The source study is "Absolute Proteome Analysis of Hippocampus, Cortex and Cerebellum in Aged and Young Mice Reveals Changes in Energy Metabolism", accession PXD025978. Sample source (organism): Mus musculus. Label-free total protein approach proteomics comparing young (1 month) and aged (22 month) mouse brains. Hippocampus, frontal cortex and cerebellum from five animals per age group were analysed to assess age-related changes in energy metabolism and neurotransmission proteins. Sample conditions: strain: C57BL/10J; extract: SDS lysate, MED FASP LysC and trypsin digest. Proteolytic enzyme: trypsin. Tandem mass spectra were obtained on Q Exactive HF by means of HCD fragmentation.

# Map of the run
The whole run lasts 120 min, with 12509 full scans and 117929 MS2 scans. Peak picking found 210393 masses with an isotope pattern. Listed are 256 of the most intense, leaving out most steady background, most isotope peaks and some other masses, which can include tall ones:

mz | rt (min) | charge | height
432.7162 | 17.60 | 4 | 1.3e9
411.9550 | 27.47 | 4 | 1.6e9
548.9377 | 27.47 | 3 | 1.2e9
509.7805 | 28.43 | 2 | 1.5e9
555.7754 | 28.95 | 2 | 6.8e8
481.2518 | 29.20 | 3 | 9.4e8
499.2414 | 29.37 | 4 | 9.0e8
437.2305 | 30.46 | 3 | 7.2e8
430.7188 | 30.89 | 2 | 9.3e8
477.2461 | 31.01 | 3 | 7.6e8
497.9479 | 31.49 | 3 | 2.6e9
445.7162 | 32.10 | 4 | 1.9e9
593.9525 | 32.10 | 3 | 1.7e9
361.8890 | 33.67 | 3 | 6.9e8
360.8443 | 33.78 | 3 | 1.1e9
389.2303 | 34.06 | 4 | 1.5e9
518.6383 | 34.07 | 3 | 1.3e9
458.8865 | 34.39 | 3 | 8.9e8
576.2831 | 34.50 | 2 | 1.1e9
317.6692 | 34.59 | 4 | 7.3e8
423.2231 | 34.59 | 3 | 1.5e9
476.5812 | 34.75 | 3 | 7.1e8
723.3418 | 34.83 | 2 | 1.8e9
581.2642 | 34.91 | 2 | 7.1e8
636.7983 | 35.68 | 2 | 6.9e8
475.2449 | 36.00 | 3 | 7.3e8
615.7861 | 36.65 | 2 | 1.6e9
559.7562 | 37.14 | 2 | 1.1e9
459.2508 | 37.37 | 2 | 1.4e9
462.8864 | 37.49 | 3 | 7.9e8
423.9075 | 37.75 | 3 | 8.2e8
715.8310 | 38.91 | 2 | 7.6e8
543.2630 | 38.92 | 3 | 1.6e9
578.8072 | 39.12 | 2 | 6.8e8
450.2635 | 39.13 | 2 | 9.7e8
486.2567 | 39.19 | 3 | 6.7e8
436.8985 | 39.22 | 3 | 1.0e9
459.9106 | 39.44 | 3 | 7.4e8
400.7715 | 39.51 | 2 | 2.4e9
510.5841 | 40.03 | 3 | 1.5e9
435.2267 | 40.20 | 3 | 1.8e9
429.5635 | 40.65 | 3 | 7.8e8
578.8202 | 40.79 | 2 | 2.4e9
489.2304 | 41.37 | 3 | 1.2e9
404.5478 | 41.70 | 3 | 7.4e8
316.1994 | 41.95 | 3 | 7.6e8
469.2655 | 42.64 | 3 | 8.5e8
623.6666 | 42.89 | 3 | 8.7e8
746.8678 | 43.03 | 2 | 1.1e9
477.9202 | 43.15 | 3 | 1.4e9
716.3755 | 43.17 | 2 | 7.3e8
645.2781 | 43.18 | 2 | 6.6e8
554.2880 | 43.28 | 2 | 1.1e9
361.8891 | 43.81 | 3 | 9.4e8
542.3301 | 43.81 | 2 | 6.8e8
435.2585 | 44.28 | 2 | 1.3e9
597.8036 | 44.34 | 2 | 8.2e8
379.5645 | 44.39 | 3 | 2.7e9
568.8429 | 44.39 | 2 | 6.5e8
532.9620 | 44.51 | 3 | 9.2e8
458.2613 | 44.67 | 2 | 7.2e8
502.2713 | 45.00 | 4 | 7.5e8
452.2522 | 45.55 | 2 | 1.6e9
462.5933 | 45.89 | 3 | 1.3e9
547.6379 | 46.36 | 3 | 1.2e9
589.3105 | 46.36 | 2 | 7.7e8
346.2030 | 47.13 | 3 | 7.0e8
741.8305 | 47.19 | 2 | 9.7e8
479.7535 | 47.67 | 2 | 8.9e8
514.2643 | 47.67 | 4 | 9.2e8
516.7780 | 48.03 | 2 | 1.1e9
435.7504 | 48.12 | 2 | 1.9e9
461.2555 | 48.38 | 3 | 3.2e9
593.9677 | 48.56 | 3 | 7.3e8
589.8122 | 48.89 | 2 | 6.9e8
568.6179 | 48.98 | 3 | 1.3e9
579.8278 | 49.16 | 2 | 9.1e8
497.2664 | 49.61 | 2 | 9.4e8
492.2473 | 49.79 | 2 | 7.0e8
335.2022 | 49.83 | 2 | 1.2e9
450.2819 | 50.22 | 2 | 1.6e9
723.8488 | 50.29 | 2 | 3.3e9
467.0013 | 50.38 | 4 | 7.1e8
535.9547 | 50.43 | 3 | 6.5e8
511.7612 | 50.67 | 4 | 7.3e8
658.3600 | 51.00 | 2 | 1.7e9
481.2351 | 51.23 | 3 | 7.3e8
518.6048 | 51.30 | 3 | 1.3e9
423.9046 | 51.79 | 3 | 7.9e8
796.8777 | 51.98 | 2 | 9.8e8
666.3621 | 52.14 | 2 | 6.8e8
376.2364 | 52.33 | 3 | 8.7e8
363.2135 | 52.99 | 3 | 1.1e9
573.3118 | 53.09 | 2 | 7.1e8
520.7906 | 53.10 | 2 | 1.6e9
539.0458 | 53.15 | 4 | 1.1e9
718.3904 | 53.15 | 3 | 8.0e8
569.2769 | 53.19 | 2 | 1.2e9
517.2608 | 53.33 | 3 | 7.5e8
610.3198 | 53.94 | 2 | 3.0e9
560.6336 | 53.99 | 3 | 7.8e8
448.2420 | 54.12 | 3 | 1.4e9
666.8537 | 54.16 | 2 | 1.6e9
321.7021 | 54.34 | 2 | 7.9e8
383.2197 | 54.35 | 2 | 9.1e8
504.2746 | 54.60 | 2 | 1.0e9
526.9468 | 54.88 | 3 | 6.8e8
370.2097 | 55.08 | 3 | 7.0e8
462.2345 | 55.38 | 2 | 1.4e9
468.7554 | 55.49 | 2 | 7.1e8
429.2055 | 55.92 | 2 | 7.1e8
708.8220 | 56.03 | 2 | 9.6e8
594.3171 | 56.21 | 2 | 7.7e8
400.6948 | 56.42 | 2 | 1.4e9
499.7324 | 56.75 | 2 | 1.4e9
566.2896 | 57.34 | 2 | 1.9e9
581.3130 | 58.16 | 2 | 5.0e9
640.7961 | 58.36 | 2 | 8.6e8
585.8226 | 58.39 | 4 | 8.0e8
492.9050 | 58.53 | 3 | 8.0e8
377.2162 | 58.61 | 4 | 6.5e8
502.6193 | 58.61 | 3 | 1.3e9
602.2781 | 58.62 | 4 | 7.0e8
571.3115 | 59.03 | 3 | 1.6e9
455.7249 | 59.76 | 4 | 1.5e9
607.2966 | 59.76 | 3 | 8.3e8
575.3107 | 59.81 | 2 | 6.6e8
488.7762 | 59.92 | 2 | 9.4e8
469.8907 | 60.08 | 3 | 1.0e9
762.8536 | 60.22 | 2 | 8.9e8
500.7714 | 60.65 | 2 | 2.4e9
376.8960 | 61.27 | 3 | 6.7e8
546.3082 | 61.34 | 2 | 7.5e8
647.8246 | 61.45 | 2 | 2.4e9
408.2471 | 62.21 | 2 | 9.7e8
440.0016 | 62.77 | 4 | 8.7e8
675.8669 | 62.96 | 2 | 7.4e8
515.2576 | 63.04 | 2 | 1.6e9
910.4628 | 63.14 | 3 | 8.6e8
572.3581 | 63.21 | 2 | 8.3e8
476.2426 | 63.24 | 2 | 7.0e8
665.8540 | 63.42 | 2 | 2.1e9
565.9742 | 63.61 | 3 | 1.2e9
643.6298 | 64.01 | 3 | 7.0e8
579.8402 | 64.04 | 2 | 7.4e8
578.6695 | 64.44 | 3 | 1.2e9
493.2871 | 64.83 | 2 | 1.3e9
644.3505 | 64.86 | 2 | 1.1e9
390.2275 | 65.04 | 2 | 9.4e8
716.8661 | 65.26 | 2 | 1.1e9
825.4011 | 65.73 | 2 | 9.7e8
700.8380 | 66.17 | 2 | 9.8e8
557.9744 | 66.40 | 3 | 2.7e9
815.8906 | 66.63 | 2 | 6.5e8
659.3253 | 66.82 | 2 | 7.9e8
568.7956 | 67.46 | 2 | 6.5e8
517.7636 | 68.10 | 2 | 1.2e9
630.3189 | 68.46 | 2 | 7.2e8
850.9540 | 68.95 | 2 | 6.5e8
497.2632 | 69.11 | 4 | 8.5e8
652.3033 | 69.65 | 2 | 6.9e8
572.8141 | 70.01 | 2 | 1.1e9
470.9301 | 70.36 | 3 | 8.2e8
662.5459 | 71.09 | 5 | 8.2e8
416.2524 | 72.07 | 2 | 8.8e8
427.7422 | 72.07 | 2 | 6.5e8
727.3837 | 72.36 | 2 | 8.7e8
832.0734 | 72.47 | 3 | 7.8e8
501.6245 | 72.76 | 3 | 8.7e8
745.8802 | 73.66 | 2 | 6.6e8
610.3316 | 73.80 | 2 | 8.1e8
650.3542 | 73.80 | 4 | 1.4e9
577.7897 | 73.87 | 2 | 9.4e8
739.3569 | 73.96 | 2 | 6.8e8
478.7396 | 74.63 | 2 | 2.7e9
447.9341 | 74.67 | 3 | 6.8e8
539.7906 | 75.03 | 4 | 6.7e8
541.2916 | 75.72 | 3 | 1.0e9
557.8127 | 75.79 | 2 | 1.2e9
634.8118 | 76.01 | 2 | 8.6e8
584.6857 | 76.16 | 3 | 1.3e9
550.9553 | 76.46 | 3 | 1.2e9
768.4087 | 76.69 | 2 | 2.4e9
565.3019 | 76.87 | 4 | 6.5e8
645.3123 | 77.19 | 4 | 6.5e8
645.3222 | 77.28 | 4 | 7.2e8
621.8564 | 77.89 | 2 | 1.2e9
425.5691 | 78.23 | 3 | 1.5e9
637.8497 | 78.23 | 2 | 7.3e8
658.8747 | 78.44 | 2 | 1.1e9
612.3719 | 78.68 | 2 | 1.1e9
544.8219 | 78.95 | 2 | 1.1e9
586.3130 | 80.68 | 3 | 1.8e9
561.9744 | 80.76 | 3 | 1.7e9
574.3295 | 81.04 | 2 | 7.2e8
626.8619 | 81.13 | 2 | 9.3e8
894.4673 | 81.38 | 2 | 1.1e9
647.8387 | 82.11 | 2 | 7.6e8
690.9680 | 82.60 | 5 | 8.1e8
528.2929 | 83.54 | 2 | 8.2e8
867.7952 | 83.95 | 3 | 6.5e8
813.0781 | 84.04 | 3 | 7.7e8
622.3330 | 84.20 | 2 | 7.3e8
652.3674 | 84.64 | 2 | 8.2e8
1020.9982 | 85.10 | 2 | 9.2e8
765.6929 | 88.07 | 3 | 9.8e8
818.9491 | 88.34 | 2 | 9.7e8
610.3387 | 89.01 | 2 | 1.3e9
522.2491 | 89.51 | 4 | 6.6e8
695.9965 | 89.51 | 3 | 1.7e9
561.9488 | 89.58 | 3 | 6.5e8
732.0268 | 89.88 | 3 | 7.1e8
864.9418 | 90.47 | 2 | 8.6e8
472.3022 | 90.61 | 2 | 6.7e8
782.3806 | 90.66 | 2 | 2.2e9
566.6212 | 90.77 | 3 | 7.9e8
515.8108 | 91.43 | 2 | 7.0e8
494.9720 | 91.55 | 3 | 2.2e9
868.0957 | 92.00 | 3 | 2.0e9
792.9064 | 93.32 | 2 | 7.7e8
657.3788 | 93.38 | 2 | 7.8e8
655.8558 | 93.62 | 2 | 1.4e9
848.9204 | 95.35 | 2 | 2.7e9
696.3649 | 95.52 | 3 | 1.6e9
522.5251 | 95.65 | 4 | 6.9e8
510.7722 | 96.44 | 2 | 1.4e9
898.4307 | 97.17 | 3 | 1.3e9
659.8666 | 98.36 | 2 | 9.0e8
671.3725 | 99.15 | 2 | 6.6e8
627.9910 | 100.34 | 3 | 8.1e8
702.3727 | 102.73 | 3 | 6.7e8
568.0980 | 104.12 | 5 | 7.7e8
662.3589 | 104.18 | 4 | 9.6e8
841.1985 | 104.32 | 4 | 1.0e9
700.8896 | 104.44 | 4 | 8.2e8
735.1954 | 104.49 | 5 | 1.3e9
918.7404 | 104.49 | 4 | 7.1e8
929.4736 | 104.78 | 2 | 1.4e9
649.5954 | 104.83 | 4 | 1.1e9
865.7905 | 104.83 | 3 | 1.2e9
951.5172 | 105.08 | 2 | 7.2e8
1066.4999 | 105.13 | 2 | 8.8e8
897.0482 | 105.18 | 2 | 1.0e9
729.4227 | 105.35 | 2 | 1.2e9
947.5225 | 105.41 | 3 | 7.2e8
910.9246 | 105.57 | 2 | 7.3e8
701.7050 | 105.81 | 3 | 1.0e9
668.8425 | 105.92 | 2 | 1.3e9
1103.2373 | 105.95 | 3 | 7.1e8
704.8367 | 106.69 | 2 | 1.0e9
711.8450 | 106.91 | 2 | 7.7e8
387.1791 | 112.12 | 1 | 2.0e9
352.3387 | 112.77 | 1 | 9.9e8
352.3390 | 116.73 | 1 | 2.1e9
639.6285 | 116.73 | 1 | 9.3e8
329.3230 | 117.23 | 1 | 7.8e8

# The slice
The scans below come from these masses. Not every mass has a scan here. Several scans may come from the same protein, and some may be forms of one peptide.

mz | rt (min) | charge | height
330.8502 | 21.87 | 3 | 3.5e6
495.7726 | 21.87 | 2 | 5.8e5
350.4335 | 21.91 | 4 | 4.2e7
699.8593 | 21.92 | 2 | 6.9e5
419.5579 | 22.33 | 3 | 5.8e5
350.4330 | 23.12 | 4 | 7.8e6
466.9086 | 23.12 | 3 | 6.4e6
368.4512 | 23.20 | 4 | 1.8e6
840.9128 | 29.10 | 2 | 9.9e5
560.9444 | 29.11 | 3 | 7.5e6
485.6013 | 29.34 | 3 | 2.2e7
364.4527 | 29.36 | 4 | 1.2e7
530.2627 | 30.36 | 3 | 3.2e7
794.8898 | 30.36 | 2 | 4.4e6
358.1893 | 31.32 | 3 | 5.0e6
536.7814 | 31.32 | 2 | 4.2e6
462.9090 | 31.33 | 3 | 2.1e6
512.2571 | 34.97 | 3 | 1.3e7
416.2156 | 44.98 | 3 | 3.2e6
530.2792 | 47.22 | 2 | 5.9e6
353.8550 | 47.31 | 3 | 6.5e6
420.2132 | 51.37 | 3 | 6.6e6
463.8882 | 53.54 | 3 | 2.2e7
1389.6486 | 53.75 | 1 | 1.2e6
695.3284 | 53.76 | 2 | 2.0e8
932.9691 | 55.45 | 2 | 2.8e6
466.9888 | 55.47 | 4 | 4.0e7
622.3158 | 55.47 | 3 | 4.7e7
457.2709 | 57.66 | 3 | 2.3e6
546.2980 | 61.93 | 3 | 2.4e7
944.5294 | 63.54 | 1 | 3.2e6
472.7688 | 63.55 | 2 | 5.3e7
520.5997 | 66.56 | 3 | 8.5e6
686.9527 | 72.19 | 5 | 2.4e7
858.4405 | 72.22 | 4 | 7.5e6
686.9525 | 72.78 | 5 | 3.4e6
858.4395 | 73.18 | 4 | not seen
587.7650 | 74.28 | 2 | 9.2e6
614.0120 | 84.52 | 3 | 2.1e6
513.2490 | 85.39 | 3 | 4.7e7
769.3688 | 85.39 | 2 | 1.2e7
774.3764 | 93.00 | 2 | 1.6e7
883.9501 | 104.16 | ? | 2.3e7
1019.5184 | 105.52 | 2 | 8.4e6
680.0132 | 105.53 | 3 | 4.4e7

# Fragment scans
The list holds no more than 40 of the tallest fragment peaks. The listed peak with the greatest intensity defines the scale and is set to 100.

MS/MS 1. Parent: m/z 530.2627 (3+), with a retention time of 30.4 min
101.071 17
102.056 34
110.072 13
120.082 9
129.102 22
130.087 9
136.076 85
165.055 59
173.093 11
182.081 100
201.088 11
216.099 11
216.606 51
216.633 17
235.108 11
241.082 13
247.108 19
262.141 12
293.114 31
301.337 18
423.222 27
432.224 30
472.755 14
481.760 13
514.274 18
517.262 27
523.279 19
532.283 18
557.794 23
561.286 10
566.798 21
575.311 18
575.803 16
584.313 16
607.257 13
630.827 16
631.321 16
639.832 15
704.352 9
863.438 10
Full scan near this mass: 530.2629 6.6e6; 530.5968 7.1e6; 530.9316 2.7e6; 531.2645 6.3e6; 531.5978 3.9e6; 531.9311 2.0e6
Assignment: EAAAHRVQVTSQEY
Est. probability: 0.99
Protein: Contactin-1 (Cntn1, P12960)
What each peak is:
182.081: y1
136.076: Imm-Y
102.056: a1
293.114: y2-H2O
432.224: b8 2+
423.222: b8-H2O 2+
566.798: b11-H2O 2+
523.279: b10-H2O 2+
532.283: b10 2+
101.071: Imm-Q
630.827: b12-H2O 2+
631.321: b12-NH3 2+
575.803: b11 2+
639.832: b12 2+
472.755: b9-H2O 2+
481.760: b9 2+
110.072: Imm-H
173.093: a2
201.088: b2
216.099: internal SQ
863.438: b8
704.352: b13 2+

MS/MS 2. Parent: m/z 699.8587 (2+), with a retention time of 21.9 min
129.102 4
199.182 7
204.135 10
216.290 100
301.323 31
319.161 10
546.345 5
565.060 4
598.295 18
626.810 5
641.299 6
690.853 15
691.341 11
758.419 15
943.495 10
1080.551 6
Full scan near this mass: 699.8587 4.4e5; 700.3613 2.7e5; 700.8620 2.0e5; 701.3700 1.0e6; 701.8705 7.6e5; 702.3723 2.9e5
Assignment: ILYRPDGQHDGK
Est. probability: 0.99
Protein: Contactin-1 (Cntn1, P12960)
What each peak is:
598.295: b10 2+
758.419: b6
690.853: precursor-H2O 2+
691.341: precursor-NH3 2+
204.135: y2
319.161: y3
943.495: b8
199.182: a2
641.299: y6
1080.551: b9
626.810: b11 2+
546.345: b4
129.102: y1-H2O

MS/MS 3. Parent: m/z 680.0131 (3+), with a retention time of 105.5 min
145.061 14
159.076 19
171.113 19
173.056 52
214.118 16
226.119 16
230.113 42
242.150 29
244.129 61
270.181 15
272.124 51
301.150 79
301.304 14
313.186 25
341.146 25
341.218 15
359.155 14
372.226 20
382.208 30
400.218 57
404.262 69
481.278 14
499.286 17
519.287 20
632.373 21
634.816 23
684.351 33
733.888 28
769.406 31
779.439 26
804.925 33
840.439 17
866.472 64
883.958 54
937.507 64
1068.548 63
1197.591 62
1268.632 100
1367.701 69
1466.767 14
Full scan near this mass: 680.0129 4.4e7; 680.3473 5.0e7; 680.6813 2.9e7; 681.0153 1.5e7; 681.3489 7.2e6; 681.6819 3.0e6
Assignment: DGVSAAAVVAEMASFLDTRK
Est. probability: 0.99
Protein: Glucose 1,6-bisphosphate synthase (Pgm2l1, Q8CAA7)
What each peak is:
1268.632: y11
301.150: internal SAAA
1367.701: y12
404.262: y3
866.472: y7
937.507: y8
1068.548: y9
1197.591: y10
244.129: a3
883.958: y17 2+
173.056: b2
272.124: b3
230.113: internal SAA
804.925: y15 2+
684.351: y12 2+
769.406: y14 2+
242.150: internal AAV
733.888: y13 2+
779.439: y6
341.146: b4-H2O
313.186: internal AAAV
634.816: y11 2+
632.373: y5
519.287: y4
171.113: internal AV
159.076: internal SA
840.439: y16 2+
214.118: internal AAA
270.181: internal AVV
341.218: internal AAVV
145.061: a2
359.155: b4
1466.767: y13

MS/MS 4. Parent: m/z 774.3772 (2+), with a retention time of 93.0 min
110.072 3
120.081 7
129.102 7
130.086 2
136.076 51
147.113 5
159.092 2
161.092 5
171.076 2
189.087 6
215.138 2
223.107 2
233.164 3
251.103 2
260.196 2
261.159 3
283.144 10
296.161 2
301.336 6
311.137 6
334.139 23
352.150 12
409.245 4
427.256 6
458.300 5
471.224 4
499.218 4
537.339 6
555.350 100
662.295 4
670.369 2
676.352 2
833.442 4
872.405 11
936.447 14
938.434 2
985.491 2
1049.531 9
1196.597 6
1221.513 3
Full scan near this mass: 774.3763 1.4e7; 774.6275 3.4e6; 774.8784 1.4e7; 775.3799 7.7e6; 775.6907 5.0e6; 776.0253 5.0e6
Assignment: TSYFLCYDPPTIK
Est. probability: 0.99
Protein: Glucose 1,6-bisphosphate synthase (Pgm2l1, Q8CAA7)
What each peak is:
555.350: y5
136.076: Imm-Y
334.139: b3-H2O
936.447: y8
352.150: b3
283.144: internal YF-CO
1049.531: y9
120.081: Imm-F
129.102: y1-H2O
311.137: internal YF
537.339: y5-H2O
189.087: b2
1196.597: y10
458.300: y4
161.092: a2
147.113: y1
409.245: internal PPTI
471.224: a4
499.218: b4
833.442: y7
233.164: internal FL-CO
261.159: internal FL
296.161: internal PPT
251.103: internal SY
215.138: internal TI
223.107: internal SY-CO
670.369: y6
171.076: b2-H2O
260.196: y2
130.086: y1-NH3

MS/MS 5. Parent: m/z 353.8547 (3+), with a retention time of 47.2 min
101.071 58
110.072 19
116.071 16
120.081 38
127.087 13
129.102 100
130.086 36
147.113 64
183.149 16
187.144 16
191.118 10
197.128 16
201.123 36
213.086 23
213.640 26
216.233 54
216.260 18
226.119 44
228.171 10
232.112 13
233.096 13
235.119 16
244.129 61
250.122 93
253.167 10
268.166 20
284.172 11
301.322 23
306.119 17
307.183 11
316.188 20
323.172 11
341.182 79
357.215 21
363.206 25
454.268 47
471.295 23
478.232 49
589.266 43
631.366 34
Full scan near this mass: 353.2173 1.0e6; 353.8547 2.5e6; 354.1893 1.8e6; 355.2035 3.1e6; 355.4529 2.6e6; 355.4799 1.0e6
Assignment: KDPLQDICK
Est. probability: 0.99
Protein: Glucose 1,6-bisphosphate synthase (Pgm2l1, Q8CAA7)
What each peak is:
129.102: y1-H2O
250.122: y2
341.182: b3
147.113: y1
244.129: b2
101.071: Imm-Q
478.232: y4
454.268: b4
226.119: b2-H2O
589.266: y5-NH3
130.086: y1-NH3
363.206: y3
213.086: internal DP
232.112: y2-H2O
233.096: y2-NH3
323.172: b3-H2O

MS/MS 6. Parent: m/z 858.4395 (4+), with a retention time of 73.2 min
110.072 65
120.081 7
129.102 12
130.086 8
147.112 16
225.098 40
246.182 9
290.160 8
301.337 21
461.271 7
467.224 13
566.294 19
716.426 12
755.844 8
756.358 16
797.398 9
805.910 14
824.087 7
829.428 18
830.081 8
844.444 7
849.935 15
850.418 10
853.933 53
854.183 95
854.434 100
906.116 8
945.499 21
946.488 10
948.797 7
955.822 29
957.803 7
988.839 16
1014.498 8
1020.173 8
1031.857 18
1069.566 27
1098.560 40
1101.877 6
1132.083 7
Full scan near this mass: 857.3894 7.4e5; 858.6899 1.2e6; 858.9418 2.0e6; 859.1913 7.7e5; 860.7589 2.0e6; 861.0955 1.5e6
Assignment: HSIEVPIPRDGEYVVEVRAHSDGGDGVVSQVK
Est. probability: 0.90
Protein: Contactin-1 (Cntn1, P12960)
What each peak is:
854.434: precursor-NH3 4+ M+1
854.183: precursor-NH3 4+
110.072: Imm-H
853.933: precursor-H2O 4+
1098.560: y31 3+
225.098: b2
955.822: y27 3+
1069.566: y30 3+
945.499: y10
566.294: b5
829.428: b22 3+
1031.857: y29 3+
147.112: y1
988.839: y28 3+
805.910: y16 2+
467.224: b4
129.102: y1-H2O
716.426: y7
797.398: y16-NH3 2+
246.182: y2
130.086: y1-NH3
461.271: y4
957.803: b27 3+

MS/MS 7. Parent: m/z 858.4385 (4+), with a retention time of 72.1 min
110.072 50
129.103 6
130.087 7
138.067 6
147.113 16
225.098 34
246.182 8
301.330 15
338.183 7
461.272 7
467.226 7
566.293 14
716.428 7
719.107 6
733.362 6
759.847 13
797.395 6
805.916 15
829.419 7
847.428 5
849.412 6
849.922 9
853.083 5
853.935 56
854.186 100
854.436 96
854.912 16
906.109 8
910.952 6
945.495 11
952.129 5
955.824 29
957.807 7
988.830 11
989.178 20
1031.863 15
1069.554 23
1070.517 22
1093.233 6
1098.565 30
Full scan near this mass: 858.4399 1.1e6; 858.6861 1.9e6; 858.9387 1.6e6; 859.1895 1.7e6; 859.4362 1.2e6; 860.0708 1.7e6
Same precursor as scan 6. Shared peaks include that scan's y4, y7, y10, y16 2+, y27 3+, y29 3+, y30 3+ and y31 3+.
Assignment: HSIEVPIPRDGEYVVEVRAHSDGGDGVVSQVK
Est. probability: 0.90
Protein: Contactin-1 (Cntn1, P12960)
What each peak is:
854.186: precursor-NH3 4+
854.436: precursor-NH3 4+ M+1
853.935: precursor-H2O 4+
110.072: Imm-H
225.098: b2
1098.565: y31 3+
955.824: y27 3+
1069.554: y30 3+
147.113: y1
805.916: y16 2+
1031.863: y29 3+
566.293: b5
945.495: y10
246.182: y2
716.428: y7
829.419: b22 3+
338.183: b3
130.087: y1-NH3
461.272: y4
467.226: b4
957.807: b27 3+
797.395: y16-NH3 2+
129.103: y1-H2O

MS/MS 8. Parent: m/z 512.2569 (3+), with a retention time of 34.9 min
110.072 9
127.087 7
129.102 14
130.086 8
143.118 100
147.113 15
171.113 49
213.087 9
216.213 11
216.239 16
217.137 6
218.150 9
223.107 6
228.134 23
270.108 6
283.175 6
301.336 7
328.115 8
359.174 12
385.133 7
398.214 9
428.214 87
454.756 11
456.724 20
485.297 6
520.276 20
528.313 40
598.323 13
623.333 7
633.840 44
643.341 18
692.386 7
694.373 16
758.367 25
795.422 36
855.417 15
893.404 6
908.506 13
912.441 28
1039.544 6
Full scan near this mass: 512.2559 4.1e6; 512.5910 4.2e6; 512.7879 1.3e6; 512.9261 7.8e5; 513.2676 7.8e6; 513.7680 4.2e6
Assignment: AVAGVMITAS[Phospho]HNRK
Est. probability: 0.90
Protein: Glucose 1,6-bisphosphate synthase (Pgm2l1, Q8CAA7)
What each peak is:
143.118: a2
171.113: b2
633.840: y12-H3PO4 2+
795.422: y7-H3PO4
228.134: internal VAG
520.276: y9-H3PO4 2+
694.373: y6-H3PO4
147.113: y1
129.102: y1-H2O
908.506: y8-H3PO4
598.323: y11-H3PO4 2+
359.174: internal AGVM
454.756: y8-H3PO4 2+
110.072: Imm-H
398.214: y7-H3PO4 2+
130.086: y1-NH3
623.333: y5-H3PO4
1039.544: y9-H3PO4
893.404: y7

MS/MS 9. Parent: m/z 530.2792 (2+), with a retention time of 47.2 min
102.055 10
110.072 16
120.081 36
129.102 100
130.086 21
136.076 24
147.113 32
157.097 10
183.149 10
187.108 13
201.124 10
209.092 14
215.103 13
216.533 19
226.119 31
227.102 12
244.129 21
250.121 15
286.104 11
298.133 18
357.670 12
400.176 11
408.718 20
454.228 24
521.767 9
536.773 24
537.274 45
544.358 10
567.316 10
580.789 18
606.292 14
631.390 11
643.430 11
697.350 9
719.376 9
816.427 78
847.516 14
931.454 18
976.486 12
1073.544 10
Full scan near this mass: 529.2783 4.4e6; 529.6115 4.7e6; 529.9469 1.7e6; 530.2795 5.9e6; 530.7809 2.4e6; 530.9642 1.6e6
Same neutral mass as scan 5, in a different charge state and at about the same time. The peaks in common include that scan's b2, y1 and y2.
Assignment: KDPLQDICK
Est. probability: 0.99
Protein: Glucose 1,6-bisphosphate synthase (Pgm2l1, Q8CAA7)
What each peak is:
129.102: y1-H2O
816.427: y7
147.113: y1
226.119: b2-H2O
454.228: internal DPLQ
244.129: b2
130.086: y1-NH3
408.718: y7 2+
931.454: y8
250.121: y2
606.292: y5
227.102: b2-NH3
567.316: internal PLQDI
719.376: y6
521.767: precursor-NH3 2+
697.350: b6

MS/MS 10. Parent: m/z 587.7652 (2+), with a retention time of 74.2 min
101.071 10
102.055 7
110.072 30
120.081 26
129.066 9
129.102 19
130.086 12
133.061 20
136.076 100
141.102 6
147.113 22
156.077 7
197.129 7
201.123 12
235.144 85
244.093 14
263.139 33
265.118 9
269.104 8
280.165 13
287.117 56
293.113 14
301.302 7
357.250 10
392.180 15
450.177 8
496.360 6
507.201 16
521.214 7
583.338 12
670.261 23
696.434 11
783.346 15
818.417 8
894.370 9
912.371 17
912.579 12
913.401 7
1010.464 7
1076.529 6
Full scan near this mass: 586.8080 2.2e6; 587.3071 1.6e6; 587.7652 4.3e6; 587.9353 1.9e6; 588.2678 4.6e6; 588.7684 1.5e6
Assignment: VYEIYGYHM
Est. probability: 0.99
Protein: Glucose 1,6-bisphosphate synthase (Pgm2l1, Q8CAA7)
What each peak is:
136.076: Imm-Y
235.144: a2
287.117: y2
263.139: b2
110.072: Imm-H
670.261: y5
507.201: y4
392.180: b3
783.346: y6
293.113: internal YE
265.118: internal YE-CO
894.370: y7-H2O
450.177: y3
269.104: y2-H2O
521.214: internal YGYH
102.055: Imm-E

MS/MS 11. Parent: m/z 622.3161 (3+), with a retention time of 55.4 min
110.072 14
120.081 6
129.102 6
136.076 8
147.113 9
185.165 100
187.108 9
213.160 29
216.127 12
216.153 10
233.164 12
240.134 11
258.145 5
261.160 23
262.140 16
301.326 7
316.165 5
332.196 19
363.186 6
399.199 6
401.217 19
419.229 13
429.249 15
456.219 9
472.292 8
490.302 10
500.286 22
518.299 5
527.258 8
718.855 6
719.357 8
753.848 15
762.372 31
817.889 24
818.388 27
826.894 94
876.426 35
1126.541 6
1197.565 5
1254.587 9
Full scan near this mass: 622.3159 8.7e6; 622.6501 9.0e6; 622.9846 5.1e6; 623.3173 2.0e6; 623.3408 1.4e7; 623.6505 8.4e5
Assignment: IVESYQIRYWAGHDK
Est. probability: 0.99
Protein: Contactin-1 (Cntn1, P12960)
What each peak is:
185.165: a2
826.894: y13 2+
876.426: y14 2+
762.372: y12 2+
213.160: b2
818.388: y13-H2O 2+ M+1
817.889: y13-H2O 2+
262.140: y2
110.072: Imm-H
456.219: y4
147.113: y1
136.076: Imm-Y
719.357: y11 2+ M+1
527.258: y5
399.199: y3
129.102: y1-H2O
718.855: y11 2+

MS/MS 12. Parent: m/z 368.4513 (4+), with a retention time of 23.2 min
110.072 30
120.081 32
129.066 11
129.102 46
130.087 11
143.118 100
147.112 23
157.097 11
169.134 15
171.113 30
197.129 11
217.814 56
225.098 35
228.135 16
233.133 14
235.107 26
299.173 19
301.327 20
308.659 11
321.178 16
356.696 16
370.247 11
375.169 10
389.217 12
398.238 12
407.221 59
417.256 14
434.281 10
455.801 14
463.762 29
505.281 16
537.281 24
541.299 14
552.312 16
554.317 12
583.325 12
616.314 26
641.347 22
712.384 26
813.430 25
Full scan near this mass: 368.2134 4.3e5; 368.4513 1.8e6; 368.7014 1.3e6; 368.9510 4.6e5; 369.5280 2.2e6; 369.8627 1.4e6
Assignment: AVAGVM[Oxidation]ITASHNRK
Est. probability: 0.99
Protein: Glucose 1,6-bisphosphate synthase (Pgm2l1, Q8CAA7)
What each peak is:
143.118: a2
407.221: y7 2+
129.102: y1-H2O
225.098: internal SH
110.072: Imm-H
171.113: b2
463.762: y8 2+
712.384: y6
813.430: y7
537.281: y9 2+
147.112: y1
641.347: y5
299.173: b4
228.135: internal VAG
356.696: y6 2+
505.281: y9-CH4SO 2+
321.178: y5 2+
417.256: y3
554.317: y4
398.238: b5
129.066: internal AG
157.097: internal GV
370.247: a5
130.087: y1-NH3
375.169: internal AGVM[Oxidation]

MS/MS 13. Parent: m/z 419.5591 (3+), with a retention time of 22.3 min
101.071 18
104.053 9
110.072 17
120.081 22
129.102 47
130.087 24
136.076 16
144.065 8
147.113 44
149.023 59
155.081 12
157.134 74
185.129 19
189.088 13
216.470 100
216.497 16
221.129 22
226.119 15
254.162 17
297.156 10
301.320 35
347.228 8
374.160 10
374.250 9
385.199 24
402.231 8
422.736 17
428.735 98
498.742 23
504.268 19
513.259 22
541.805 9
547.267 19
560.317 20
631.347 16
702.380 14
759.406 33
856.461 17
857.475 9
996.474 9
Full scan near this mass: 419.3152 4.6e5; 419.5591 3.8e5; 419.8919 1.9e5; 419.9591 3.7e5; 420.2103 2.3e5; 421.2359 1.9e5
Assignment: ALDTPGAAGEARK
Est. probability: 0.99
Protein: Probable cysteine--tRNA ligase, mitochondrial (Cars2, Q8BYM8)
What each peak is:
428.735: y9 2+
157.134: a2
129.102: y1-H2O
147.113: y1
759.406: y8
130.087: y1-NH3
560.317: y5
185.129: b2
547.267: b12-NH3 2+
856.461: y9
631.347: y6
226.119: internal PGA
702.380: y7
297.156: internal PGAA
374.250: y3

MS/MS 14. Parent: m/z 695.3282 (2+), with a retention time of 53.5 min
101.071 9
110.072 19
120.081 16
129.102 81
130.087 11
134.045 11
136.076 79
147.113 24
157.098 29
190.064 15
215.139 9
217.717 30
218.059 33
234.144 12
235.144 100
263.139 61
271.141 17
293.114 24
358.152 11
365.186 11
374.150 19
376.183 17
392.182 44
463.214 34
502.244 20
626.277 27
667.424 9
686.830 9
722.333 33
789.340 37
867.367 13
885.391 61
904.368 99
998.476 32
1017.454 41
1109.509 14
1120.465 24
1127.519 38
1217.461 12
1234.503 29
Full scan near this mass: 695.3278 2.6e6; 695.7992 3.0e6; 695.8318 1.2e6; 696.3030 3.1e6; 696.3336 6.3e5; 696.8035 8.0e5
Compared with scan 10, this peptide measures about 215.13 Da heavier. The peaks in common include scan 10's b2 and b3. Shifted by that mass: that scan's y2 to 502.244 (y4 here), y4 to 722.333 (y6 here), y5 to 885.391 (y7 here), y6 to 998.476 (y8 here).
Assignment: VYEIYGYHMSK
Est. probability: 0.99
Protein: Glucose 1,6-bisphosphate synthase (Pgm2l1, Q8CAA7)
What each peak is:
235.144: a2
129.102: y1-H2O
136.076: Imm-Y
885.391: y7
263.139: b2
392.182: b3
1127.519: y9
722.333: y6
998.476: y8
147.113: y1
293.114: internal YE
502.244: y4
110.072: Imm-H
1109.509: y9-H2O
234.144: y2
358.152: internal GYH
130.087: y1-NH3
365.186: y3

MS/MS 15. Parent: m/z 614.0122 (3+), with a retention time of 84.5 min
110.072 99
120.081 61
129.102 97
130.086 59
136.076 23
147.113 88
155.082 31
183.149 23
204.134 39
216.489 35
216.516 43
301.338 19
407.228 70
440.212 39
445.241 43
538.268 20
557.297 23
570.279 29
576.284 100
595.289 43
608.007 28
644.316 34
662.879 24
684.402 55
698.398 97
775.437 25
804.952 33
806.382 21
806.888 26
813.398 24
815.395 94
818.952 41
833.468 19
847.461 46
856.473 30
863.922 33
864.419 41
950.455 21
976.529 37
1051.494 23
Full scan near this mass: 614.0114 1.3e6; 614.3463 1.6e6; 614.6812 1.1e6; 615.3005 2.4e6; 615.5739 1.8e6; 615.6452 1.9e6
Assignment: [Acetyl]-GASGRLLRAVIMGAPGSGK
Est. probability: 0.90
Protein: GTP:AMP phosphotransferase AK3, mitochondrial (Ak3, Q9WTP7)
What each peak is:
698.398: b14 2+
129.102: y1-H2O
147.113: y1
130.086: y1-NH3
847.461: b18 2+
445.241: y5
818.952: b17 2+
204.134: y2
608.007: precursor-H2O 3+
775.437: b16 2+
662.879: b13 2+

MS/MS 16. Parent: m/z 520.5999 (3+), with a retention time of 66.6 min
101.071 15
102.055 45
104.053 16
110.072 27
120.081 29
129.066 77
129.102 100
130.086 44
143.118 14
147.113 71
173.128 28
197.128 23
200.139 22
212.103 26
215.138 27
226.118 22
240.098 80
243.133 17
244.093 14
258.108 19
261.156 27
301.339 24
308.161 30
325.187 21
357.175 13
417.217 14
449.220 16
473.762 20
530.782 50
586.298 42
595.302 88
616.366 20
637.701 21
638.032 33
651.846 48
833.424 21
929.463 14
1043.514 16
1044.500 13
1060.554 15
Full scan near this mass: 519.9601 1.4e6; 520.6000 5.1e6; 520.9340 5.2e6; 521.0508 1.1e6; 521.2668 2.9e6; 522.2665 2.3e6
Assignment: EQIENLLRN[Deamidated]GMNK
Est. probability: 0.95
Protein: Glucose 1,6-bisphosphate synthase (Pgm2l1, Q8CAA7)
What each peak is:
129.102: y1-H2O
595.302: y10 2+
240.098: b2-H2O
147.113: y1
530.782: y9 2+
651.846: y11 2+
102.055: a1
130.086: y1-NH3
586.298: y10-H2O 2+
261.156: y2
215.138: internal IE-CO
833.424: y7
473.762: y8 2+
258.108: b2
243.133: internal IE
449.220: y4
104.053: Imm-M
101.071: Imm-Q
1060.554: y9
417.217: y7 2+
244.093: internal EN
357.175: internal IEN

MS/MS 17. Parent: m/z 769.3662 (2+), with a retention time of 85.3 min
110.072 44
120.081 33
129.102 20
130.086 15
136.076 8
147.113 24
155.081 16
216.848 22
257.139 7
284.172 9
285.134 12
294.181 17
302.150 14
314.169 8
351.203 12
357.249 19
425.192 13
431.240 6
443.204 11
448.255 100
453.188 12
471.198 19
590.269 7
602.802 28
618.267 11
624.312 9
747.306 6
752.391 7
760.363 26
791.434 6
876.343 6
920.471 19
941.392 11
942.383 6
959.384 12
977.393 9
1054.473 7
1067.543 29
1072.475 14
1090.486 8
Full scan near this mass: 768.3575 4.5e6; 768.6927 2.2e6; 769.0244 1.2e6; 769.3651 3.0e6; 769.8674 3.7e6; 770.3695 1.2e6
Assignment: EGFHFEETLPGFK
Est. probability: 0.99
Protein: Glucose 1,6-bisphosphate synthase (Pgm2l1, Q8CAA7)
What each peak is:
448.255: y4
110.072: Imm-H
120.081: Imm-F
1067.543: y9
602.802: y10 2+
760.363: precursor-H2O 2+
147.113: y1
129.102: y1-H2O
471.198: b4
920.471: y8
294.181: y2
155.081: internal PG
130.086: y1-NH3
1072.475: b9-H2O
302.150: internal PGF
959.384: b8-H2O
351.203: y3
453.188: b4-H2O
285.134: internal FH
443.204: a4
618.267: b5
977.393: b8
1090.486: b9
590.269: a5
257.139: internal FH-CO
876.343: b7
747.306: b6
791.434: y7

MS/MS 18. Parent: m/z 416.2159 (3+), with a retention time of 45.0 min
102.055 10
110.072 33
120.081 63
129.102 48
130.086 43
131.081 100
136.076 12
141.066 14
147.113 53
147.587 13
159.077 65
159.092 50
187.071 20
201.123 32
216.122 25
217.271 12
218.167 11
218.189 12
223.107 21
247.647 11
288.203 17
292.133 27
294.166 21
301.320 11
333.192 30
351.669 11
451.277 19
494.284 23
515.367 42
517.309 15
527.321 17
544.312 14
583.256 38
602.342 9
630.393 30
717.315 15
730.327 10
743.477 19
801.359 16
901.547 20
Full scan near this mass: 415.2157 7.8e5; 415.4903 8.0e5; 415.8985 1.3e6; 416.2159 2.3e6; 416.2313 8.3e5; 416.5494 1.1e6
Assignment: RHSSDFALWK
Est. probability: 0.99
Protein: Probable cysteine--tRNA ligase, mitochondrial (Cars2, Q8BYM8)
What each peak is:
120.081: Imm-F
147.113: y1
159.092: Imm-W
129.102: y1-H2O
130.086: y1-NH3
583.256: b5
110.072: Imm-H
333.192: y2
292.133: b5 2+
294.166: b2
801.359: b7
517.309: y4
147.587: b2 2+
730.327: b6
Probably mixed in: SAGEGTLDVRLK, 3+, precursor 415.90. Ions: b2 159.077, y4 515.367, y5 630.393, y6 743.477, y8 901.547

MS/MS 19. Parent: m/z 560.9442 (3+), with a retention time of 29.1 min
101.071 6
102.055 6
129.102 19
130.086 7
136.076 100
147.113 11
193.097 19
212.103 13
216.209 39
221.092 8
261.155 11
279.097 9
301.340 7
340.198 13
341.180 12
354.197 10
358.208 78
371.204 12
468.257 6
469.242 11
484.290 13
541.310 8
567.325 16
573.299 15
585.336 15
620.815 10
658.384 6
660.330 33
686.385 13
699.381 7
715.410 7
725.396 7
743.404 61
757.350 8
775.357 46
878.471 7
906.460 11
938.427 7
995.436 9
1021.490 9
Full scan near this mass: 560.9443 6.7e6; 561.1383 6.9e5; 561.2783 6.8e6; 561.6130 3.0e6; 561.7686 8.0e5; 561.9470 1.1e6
Assignment: VRDITTGYDSSQPNK
Est. probability: 0.99
Protein: Glucose 1,6-bisphosphate synthase (Pgm2l1, Q8CAA7)
What each peak is:
136.076: Imm-Y
358.208: y3
743.404: b7
775.357: y7
660.330: y6
129.102: y1-H2O
193.097: internal GY-CO
567.325: b5-H2O
585.336: b5
573.299: y5
212.103: internal PN
484.290: b4
686.385: b6
340.198: y3-H2O
341.180: y3-NH3
371.204: b3
147.113: y1
469.242: y4-NH3
906.460: b8
261.155: y2
279.097: internal YD
1021.490: b9
995.436: y9
757.350: y7-H2O
221.092: internal GY
938.427: y8
715.410: a7
725.396: b7-H2O
878.471: a8
130.086: y1-NH3
101.071: Imm-Q
658.384: a6
468.257: y4-H2O

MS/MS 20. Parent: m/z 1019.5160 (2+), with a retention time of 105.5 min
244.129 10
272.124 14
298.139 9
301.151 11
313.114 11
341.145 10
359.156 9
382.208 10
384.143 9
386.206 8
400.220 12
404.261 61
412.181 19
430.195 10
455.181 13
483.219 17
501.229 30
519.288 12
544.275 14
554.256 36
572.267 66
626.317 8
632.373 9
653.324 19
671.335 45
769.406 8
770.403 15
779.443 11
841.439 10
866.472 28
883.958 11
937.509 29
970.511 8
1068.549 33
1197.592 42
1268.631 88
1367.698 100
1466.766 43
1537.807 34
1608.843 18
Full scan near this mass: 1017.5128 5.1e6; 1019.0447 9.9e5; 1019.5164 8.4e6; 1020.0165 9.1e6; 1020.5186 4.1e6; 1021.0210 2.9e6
The same neutral mass as scan 3, in a different charge state and at about the same time. The peaks in common include scan 3's y8, y9, y10, y11, y12, y13, y14 2+ and y17 2+.
Assignment: DGVSAAAVVAEMASFLDTRK
Est. probability: 0.99
Protein: Glucose 1,6-bisphosphate synthase (Pgm2l1, Q8CAA7)
What each peak is:
1367.698: y12
1268.631: y11
572.267: b7
404.261: y3
671.335: b8
1466.766: y13
1197.592: y10
554.256: b7-H2O
1537.807: y14
1068.549: y9
501.229: b6
937.509: y8
866.472: y7
653.324: b8-H2O
412.181: b5-H2O
1608.843: y15
483.219: b6-H2O
770.403: b9
544.275: a7
272.124: b3
519.288: y4
301.151: internal SAAA
883.958: y17 2+
779.443: y6
430.195: b5
341.145: b4-H2O
244.129: a3
841.439: b10
359.156: b4
632.373: y5
769.406: y14 2+

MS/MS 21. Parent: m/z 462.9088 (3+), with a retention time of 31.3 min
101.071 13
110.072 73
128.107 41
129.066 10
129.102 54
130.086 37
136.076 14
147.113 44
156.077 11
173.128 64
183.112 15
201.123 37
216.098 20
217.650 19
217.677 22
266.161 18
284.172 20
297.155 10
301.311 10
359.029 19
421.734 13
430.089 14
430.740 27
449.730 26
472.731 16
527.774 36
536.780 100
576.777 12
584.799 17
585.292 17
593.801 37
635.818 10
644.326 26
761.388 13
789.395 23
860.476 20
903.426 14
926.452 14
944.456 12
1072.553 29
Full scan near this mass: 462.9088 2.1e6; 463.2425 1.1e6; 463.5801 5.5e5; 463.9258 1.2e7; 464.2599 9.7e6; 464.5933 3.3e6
Assignment: VTNPDTGRYVHK
Est. probability: 0.99
Protein: Contactin-1 (Cntn1, P12960)
What each peak is:
536.780: y9 2+
110.072: Imm-H
173.128: a2
129.102: y1-H2O
147.113: y1
201.123: b2
130.086: y1-NH3
593.801: y10 2+
527.774: y9-H2O 2+
1072.553: y9
430.740: y7 2+
644.326: y11 2+
216.098: internal TN
284.172: y2
860.476: y7
266.161: y2-H2O
585.292: y10-NH3 2+
584.799: y10-H2O 2+
183.112: b2-H2O
136.076: Imm-Y
421.734: y7-H2O 2+
635.818: y11-NH3 2+
297.155: b3-H2O

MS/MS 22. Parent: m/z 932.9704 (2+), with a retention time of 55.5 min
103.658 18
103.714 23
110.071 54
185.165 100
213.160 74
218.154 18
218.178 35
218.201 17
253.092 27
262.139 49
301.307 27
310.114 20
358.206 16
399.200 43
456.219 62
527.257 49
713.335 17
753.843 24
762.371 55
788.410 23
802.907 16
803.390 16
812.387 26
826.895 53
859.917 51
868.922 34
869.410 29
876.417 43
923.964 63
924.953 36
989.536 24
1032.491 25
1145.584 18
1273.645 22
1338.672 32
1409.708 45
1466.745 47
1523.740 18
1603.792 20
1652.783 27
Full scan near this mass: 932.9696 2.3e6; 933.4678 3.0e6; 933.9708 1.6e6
The same neutral mass as scan 11, at another charge and at about the same time. Shared peaks include that scan's b2, y2, y3, y4, y5, y12 2+ and y13 2+.
Assignment: IVESYQIRYWAGHDK
Est. probability: 0.99
Protein: Contactin-1 (Cntn1, P12960)
What each peak is:
185.165: a2
213.160: b2
923.964: precursor-H2O 2+
456.219: y4
762.371: y12 2+
110.071: Imm-H
826.895: y13 2+
859.917: b14 2+
527.257: y5
262.139: y2
1466.745: b12
1409.708: b11
399.200: y3
1338.672: b10
1652.783: y13
253.092: internal HD
1032.491: y8
989.536: b8
1273.645: y10
310.114: internal GHD
1603.792: b13
1523.740: y12
1145.584: y9
713.335: y6

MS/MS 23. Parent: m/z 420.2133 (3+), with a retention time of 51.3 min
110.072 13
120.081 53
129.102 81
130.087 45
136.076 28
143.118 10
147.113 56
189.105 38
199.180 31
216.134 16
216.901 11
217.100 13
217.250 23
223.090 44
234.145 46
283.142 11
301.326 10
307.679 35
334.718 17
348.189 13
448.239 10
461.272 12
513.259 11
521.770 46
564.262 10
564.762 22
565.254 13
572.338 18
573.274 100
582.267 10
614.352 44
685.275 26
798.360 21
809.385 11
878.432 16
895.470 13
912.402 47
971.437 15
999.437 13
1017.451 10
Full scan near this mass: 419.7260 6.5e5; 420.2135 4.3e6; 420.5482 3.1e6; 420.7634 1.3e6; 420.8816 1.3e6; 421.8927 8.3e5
Assignment: ICFYRDLNSK
Est. probability: 0.99
Protein: Glucose 1,6-bisphosphate synthase (Pgm2l1, Q8CAA7)
What each peak is:
573.274: y9 2+
129.102: y1-H2O
147.113: y1
120.081: Imm-F
521.770: y8 2+
234.145: y2
130.087: y1-NH3
189.105: a2
136.076: Imm-Y
564.762: y9-NH3 2+
798.360: b6
216.134: y2-H2O
878.432: y7-NH3
895.470: y7
217.100: b2
348.189: y3
461.272: y4
513.259: y8-NH3 2+
448.239: y7 2+
582.267: internal FYRD

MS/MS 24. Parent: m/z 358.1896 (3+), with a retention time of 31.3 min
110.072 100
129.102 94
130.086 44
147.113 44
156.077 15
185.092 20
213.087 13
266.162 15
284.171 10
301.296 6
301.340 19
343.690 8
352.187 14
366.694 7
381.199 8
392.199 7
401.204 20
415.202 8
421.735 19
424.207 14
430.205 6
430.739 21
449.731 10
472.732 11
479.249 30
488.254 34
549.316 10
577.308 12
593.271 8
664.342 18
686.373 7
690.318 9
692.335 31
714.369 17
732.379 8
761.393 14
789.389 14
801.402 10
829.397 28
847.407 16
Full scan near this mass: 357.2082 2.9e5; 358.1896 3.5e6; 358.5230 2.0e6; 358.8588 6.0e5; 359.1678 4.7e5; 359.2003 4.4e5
Against scan 21, the neutral mass is about 314.16 Da lighter. The two peak together, so the shorter may have broken off the longer in the ion source. Shared peaks include that scan's y1, y2 and y7 2+.
Assignment: PDTGRYVHK
Est. probability: 0.99
Protein: Contactin-1 (Cntn1, P12960)
What each peak is:
110.072: Imm-H
129.102: y1-H2O
147.113: y1
130.086: y1-NH3
488.254: y8 2+
479.249: y8-H2O 2+
430.739: y7 2+
185.092: a2
421.735: y7-H2O 2+
266.162: y2-H2O
789.389: b7
352.187: precursor-H2O 3+
761.393: a7
213.087: b2
284.171: y2
690.318: b6
430.205: internal DTGR

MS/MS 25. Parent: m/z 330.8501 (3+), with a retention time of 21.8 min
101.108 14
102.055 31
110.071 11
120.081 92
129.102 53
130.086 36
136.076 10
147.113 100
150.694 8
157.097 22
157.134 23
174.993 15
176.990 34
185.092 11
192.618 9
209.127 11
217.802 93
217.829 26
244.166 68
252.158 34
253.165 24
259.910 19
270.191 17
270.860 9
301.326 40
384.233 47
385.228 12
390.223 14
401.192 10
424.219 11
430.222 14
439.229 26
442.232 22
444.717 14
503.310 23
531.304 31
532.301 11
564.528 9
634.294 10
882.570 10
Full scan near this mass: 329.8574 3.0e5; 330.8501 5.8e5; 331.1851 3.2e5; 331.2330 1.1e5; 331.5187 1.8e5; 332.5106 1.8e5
Assignment: IRNFESPK
Est. probability: 0.99
Protein: Glucose 1,6-bisphosphate synthase (Pgm2l1, Q8CAA7)
What each peak is:
147.113: y1
120.081: Imm-F
244.166: y2
129.102: y1-H2O
384.233: b3
130.086: y1-NH3
531.304: b4
102.055: Imm-E
439.229: y7 2+
253.165: b2-NH3
503.310: a4
157.097: y3-H2O 2+
442.232: y4-H2O
270.191: b2
101.108: Imm-K
430.222: y7-H2O 2+
185.092: internal SP
192.618: b3 2+

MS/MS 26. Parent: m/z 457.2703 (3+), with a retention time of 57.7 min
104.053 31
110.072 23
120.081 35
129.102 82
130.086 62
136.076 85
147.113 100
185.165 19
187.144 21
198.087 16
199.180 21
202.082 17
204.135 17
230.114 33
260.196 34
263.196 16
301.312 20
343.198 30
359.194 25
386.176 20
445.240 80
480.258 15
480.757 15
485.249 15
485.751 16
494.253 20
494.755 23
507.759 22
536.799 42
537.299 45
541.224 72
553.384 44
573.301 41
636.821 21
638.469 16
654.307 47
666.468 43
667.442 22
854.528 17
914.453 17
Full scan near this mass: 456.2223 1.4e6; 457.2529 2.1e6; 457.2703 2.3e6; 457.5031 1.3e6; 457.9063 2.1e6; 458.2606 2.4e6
Against scan 15, the neutral mass is about 470.23 Da lighter. Shared peaks include scan 15's y1, y2 and y5.
Assignment: LLRAVIMGAPGSGK
Est. probability: 0.99
Protein: GTP:AMP phosphotransferase AK3, mitochondrial (Ak3, Q9WTP7)
What each peak is:
147.113: y1
129.102: y1-H2O
445.240: y5
130.086: y1-NH3
553.384: b5
666.468: b6
573.301: y7
104.053: Imm-M
199.180: a2
204.135: y2
202.082: internal GSG
854.528: b8
485.751: y11-NH3 2+
638.469: a6

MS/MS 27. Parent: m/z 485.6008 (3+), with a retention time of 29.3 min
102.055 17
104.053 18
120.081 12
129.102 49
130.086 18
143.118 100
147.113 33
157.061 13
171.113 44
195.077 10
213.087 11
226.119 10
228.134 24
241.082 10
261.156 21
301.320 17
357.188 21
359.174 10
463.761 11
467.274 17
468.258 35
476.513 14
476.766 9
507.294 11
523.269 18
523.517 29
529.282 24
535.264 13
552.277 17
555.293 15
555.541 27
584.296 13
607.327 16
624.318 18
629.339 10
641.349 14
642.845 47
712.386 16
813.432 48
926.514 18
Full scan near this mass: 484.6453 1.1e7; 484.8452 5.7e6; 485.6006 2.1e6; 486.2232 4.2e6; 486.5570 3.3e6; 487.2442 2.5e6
Against scan 12, this peptide measures about 16.00 Da lighter. Shared peaks include scan 12's b2, y1, y5, y6, y7 and y8 2+.
Assignment: AVAGVMITASHNRK
Est. probability: 0.99
Protein: Glucose 1,6-bisphosphate synthase (Pgm2l1, Q8CAA7)
What each peak is:
143.118: a2
129.102: y1-H2O
813.432: y7
642.845: y12 2+
171.113: b2
147.113: y1
228.134: internal VAG
529.282: b6
130.086: y1-NH3
104.053: Imm-M
926.514: y8
624.318: y5-NH3
712.386: y6
607.327: y11 2+
641.349: y5
463.761: y8 2+
359.174: internal AGVM

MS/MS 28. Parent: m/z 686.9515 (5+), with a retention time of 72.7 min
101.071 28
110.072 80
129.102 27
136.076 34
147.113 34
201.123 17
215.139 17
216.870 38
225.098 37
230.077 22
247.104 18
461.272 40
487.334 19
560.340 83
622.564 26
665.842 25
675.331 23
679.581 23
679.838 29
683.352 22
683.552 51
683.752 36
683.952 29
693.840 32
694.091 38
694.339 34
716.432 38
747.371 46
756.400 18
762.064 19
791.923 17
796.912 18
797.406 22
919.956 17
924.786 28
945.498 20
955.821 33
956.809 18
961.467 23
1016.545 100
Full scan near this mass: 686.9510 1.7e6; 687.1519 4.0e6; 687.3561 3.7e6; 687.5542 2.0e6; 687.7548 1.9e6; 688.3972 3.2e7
Same neutral mass as scan 7, in a different charge state. Shared peaks include that scan's b2, y1, y4, y7, y10 and y27 3+.
Assignment: HSIEVPIPRDGEYVVEVRAHSDGGDGVVSQVK
Est. probability: 0.90
Protein: Contactin-1 (Cntn1, P12960)
What each peak is:
560.340: y5
110.072: Imm-H
683.552: precursor-NH3 5+
747.371: b13 2+
461.272: y4
716.432: y7
225.098: b2
683.752: precursor-NH3 5+ M+1
136.076: Imm-Y
147.113: y1
955.821: y27 3+
683.952: precursor-NH3 5+ M+2
924.786: b26 3+
101.071: Imm-Q
129.102: y1-H2O
665.842: b12 2+
230.077: internal DGG
683.352: precursor-H2O 5+
797.406: y16-NH3 2+
945.498: y10
762.064: b20 3+
796.912: b14 2+
201.123: internal SI

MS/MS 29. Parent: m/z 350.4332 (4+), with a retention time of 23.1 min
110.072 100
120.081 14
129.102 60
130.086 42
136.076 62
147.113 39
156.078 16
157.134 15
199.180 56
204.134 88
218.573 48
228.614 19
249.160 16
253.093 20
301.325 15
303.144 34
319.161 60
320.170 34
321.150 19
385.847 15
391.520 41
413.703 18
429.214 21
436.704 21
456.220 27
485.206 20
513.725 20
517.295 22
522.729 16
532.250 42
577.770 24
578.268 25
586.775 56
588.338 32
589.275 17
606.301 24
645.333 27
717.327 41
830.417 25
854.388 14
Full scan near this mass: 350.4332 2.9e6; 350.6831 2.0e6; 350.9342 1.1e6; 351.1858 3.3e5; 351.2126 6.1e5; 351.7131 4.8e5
Assignment: ILYRPDGQHDGK
Est. probability: 0.99
Protein: Contactin-1 (Cntn1, P12960)
What each peak is:
110.072: Imm-H
204.134: y2
136.076: Imm-Y
319.161: y3
129.102: y1-H2O
199.180: a2
586.775: y10 2+
532.250: internal YRPD
130.086: y1-NH3
391.520: y10 3+
147.113: y1
320.170: internal YR
456.220: y4
578.268: y10-H2O 2+ M+1
577.770: y10-H2O 2+
429.214: y11 3+
253.093: internal HD
321.150: y6 2+
228.614: y4 2+

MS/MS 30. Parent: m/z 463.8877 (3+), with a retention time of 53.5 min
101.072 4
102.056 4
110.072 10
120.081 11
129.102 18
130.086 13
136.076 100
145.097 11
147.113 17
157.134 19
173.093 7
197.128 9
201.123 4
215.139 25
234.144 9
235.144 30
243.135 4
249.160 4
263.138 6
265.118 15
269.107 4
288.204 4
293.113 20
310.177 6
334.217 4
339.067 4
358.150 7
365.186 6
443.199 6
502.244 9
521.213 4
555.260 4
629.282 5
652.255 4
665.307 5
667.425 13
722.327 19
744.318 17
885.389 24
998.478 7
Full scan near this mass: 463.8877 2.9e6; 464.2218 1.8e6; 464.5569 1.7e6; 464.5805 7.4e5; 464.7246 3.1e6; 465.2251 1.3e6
The same neutral mass as scan 14, in a different charge state and at about the same time. Recurring here: scan 14's b2, y1, y2, y3, y4, y6, y7 and y8.
Assignment: VYEIYGYHMSK
Est. probability: 0.99
Protein: Glucose 1,6-bisphosphate synthase (Pgm2l1, Q8CAA7)
What each peak is:
136.076: Imm-Y
235.144: a2
215.139: internal EI-CO
885.389: y7
293.113: internal YE
722.327: y6
129.102: y1-H2O
147.113: y1
265.118: internal YE-CO
130.086: y1-NH3
110.072: Imm-H
234.144: y2
502.244: y4
998.478: y8
358.150: internal GYH
263.138: b2
365.186: y3
443.199: y7 2+
665.307: y5
521.213: internal YGYH
269.107: internal HM
555.260: y9-H2O 2+
243.135: internal EI
102.056: Imm-E

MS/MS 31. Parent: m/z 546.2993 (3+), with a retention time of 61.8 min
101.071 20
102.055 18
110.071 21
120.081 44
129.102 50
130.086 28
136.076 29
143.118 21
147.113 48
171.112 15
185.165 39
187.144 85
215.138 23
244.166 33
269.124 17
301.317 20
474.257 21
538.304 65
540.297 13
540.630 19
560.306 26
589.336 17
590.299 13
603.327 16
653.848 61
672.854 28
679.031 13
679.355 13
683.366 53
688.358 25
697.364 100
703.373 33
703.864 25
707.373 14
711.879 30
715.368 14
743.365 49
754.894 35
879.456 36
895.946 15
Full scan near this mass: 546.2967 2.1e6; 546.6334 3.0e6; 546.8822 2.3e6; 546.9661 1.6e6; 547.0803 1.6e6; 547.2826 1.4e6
Assignment: TIFERIRNFESPK
Est. probability: 0.90
Protein: Glucose 1,6-bisphosphate synthase (Pgm2l1, Q8CAA7)
What each peak is:
697.364: b11 2+
187.144: a2
653.848: b10 2+
129.102: y1-H2O
147.113: y1
120.081: Imm-F
244.166: y2
711.879: y11 2+
130.086: y1-NH3
688.358: b11-H2O 2+
215.138: b2
540.630: precursor-H2O 3+ M+1
102.055: Imm-E
540.297: precursor-H2O 3+

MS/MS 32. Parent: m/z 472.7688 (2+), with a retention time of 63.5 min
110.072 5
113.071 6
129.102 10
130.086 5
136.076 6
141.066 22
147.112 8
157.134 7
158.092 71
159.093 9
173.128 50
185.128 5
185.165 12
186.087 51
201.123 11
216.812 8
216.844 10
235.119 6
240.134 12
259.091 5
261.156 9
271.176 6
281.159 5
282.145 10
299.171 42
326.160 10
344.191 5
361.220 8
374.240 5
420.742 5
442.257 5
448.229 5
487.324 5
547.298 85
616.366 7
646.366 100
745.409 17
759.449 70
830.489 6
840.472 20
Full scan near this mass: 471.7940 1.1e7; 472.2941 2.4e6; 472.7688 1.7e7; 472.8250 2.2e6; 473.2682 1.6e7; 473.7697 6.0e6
Assignment: NALVWRSV
Est. probability: 0.99
Protein: Glucose 1,6-bisphosphate synthase (Pgm2l1, Q8CAA7)
What each peak is:
646.366: y5
547.298: y4
158.092: a2
759.449: y6
186.087: b2
299.171: b3
282.145: b3-NH3
159.093: Imm-W
361.220: y3
157.134: internal AL-CO
271.176: a3
830.489: y7
185.128: internal AL
281.159: b3-H2O
344.191: y3-NH3
442.257: internal VWR

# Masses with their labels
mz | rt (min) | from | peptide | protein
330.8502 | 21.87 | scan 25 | IRNFESPK | Pgm2l1
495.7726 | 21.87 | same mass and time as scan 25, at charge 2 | IRNFESPK | Pgm2l1
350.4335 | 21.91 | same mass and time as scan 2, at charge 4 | ILYRPDGQHDGK | Cntn1
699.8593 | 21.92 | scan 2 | ILYRPDGQHDGK | Cntn1
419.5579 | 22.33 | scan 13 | ALDTPGAAGEARK | Cars2
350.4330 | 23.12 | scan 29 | ILYRPDGQHDGK | Cntn1
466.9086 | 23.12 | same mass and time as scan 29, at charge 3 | ILYRPDGQHDGK | Cntn1
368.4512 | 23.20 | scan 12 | AVAGVM[Oxidation]ITASHNRK | Pgm2l1
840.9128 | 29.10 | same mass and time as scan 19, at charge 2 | VRDITTGYDSSQPNK | Pgm2l1
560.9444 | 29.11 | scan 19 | VRDITTGYDSSQPNK | Pgm2l1
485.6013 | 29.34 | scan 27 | AVAGVMITASHNRK | Pgm2l1
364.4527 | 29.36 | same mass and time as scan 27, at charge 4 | AVAGVMITASHNRK | Pgm2l1
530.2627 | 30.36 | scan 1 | EAAAHRVQVTSQEY | Cntn1
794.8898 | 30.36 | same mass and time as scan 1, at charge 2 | EAAAHRVQVTSQEY | Cntn1
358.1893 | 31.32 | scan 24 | PDTGRYVHK | Cntn1
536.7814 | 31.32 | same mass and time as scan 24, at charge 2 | PDTGRYVHK | Cntn1
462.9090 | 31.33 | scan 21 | VTNPDTGRYVHK | Cntn1
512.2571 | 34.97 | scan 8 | AVAGVMITAS[Phospho]HNRK | Pgm2l1
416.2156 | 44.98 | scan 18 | RHSSDFALWK | Cars2
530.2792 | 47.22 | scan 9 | KDPLQDICK | Pgm2l1
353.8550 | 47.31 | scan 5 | KDPLQDICK | Pgm2l1
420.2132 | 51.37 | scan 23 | ICFYRDLNSK | Pgm2l1
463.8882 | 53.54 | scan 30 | VYEIYGYHMSK | Pgm2l1
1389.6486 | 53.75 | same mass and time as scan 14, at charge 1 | VYEIYGYHMSK | Pgm2l1
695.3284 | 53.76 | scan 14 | VYEIYGYHMSK | Pgm2l1
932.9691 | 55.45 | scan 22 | IVESYQIRYWAGHDK | Cntn1
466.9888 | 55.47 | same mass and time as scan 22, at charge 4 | IVESYQIRYWAGHDK | Cntn1
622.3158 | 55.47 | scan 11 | IVESYQIRYWAGHDK | Cntn1
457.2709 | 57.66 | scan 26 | LLRAVIMGAPGSGK | Ak3
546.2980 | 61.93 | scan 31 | TIFERIRNFESPK | Pgm2l1
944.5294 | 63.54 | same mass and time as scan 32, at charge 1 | NALVWRSV | Pgm2l1
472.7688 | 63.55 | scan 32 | NALVWRSV | Pgm2l1
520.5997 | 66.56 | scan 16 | EQIENLLRN[Deamidated]GMNK | Pgm2l1
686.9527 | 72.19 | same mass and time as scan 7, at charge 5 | HSIEVPIPRDGEYVVEVRAHSDGGDGVVSQVK | Cntn1
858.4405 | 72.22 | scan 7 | HSIEVPIPRDGEYVVEVRAHSDGGDGVVSQVK | Cntn1
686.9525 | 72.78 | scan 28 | HSIEVPIPRDGEYVVEVRAHSDGGDGVVSQVK | Cntn1
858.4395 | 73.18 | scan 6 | HSIEVPIPRDGEYVVEVRAHSDGGDGVVSQVK | Cntn1
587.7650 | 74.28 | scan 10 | VYEIYGYHM | Pgm2l1
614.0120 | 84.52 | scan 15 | [Acetyl]-GASGRLLRAVIMGAPGSGK | Ak3
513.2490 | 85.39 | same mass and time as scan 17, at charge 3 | EGFHFEETLPGFK | Pgm2l1
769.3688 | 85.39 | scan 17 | EGFHFEETLPGFK | Pgm2l1
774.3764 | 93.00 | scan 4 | TSYFLCYDPPTIK | Pgm2l1
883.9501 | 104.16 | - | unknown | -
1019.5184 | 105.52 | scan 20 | DGVSAAAVVAEMASFLDTRK | Pgm2l1
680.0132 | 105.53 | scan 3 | DGVSAAAVVAEMASFLDTRK | Pgm2l1

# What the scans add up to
- Scans 1, 2, 6, 7, 11, 21, 22, 24, 28 and 29: 6 peptides of Contactin-1 (Cntn1, P12960). These scans cover residues 761-772, 838-866, 944-955 and 962-993 of its 1020 residues.
- Scans 3, 4, 5, 8, 9, 10, 12, 14, 16, 17, 19, 20, 23, 25, 27, 30, 31 and 32: 13 peptides of Glucose 1,6-bisphosphate synthase (Pgm2l1, Q8CAA7). These scans cover residues 43-55, 166-179, 229-237, 246-255, 400-412, 448-467, 477-513, 527-541 and 614-621 of its 621 residues.
- Scans 13 and 18: 2 peptides of Probable cysteine--tRNA ligase, mitochondrial (Cars2, Q8BYM8). These scans cover residues 209-218 and 486-498 of its 551 residues.
- Scans 15 and 26: 2 peptides of GTP:AMP phosphotransferase AK3, mitochondrial (Ak3, Q9WTP7). These scans cover residues 2-20 of its 227 residues.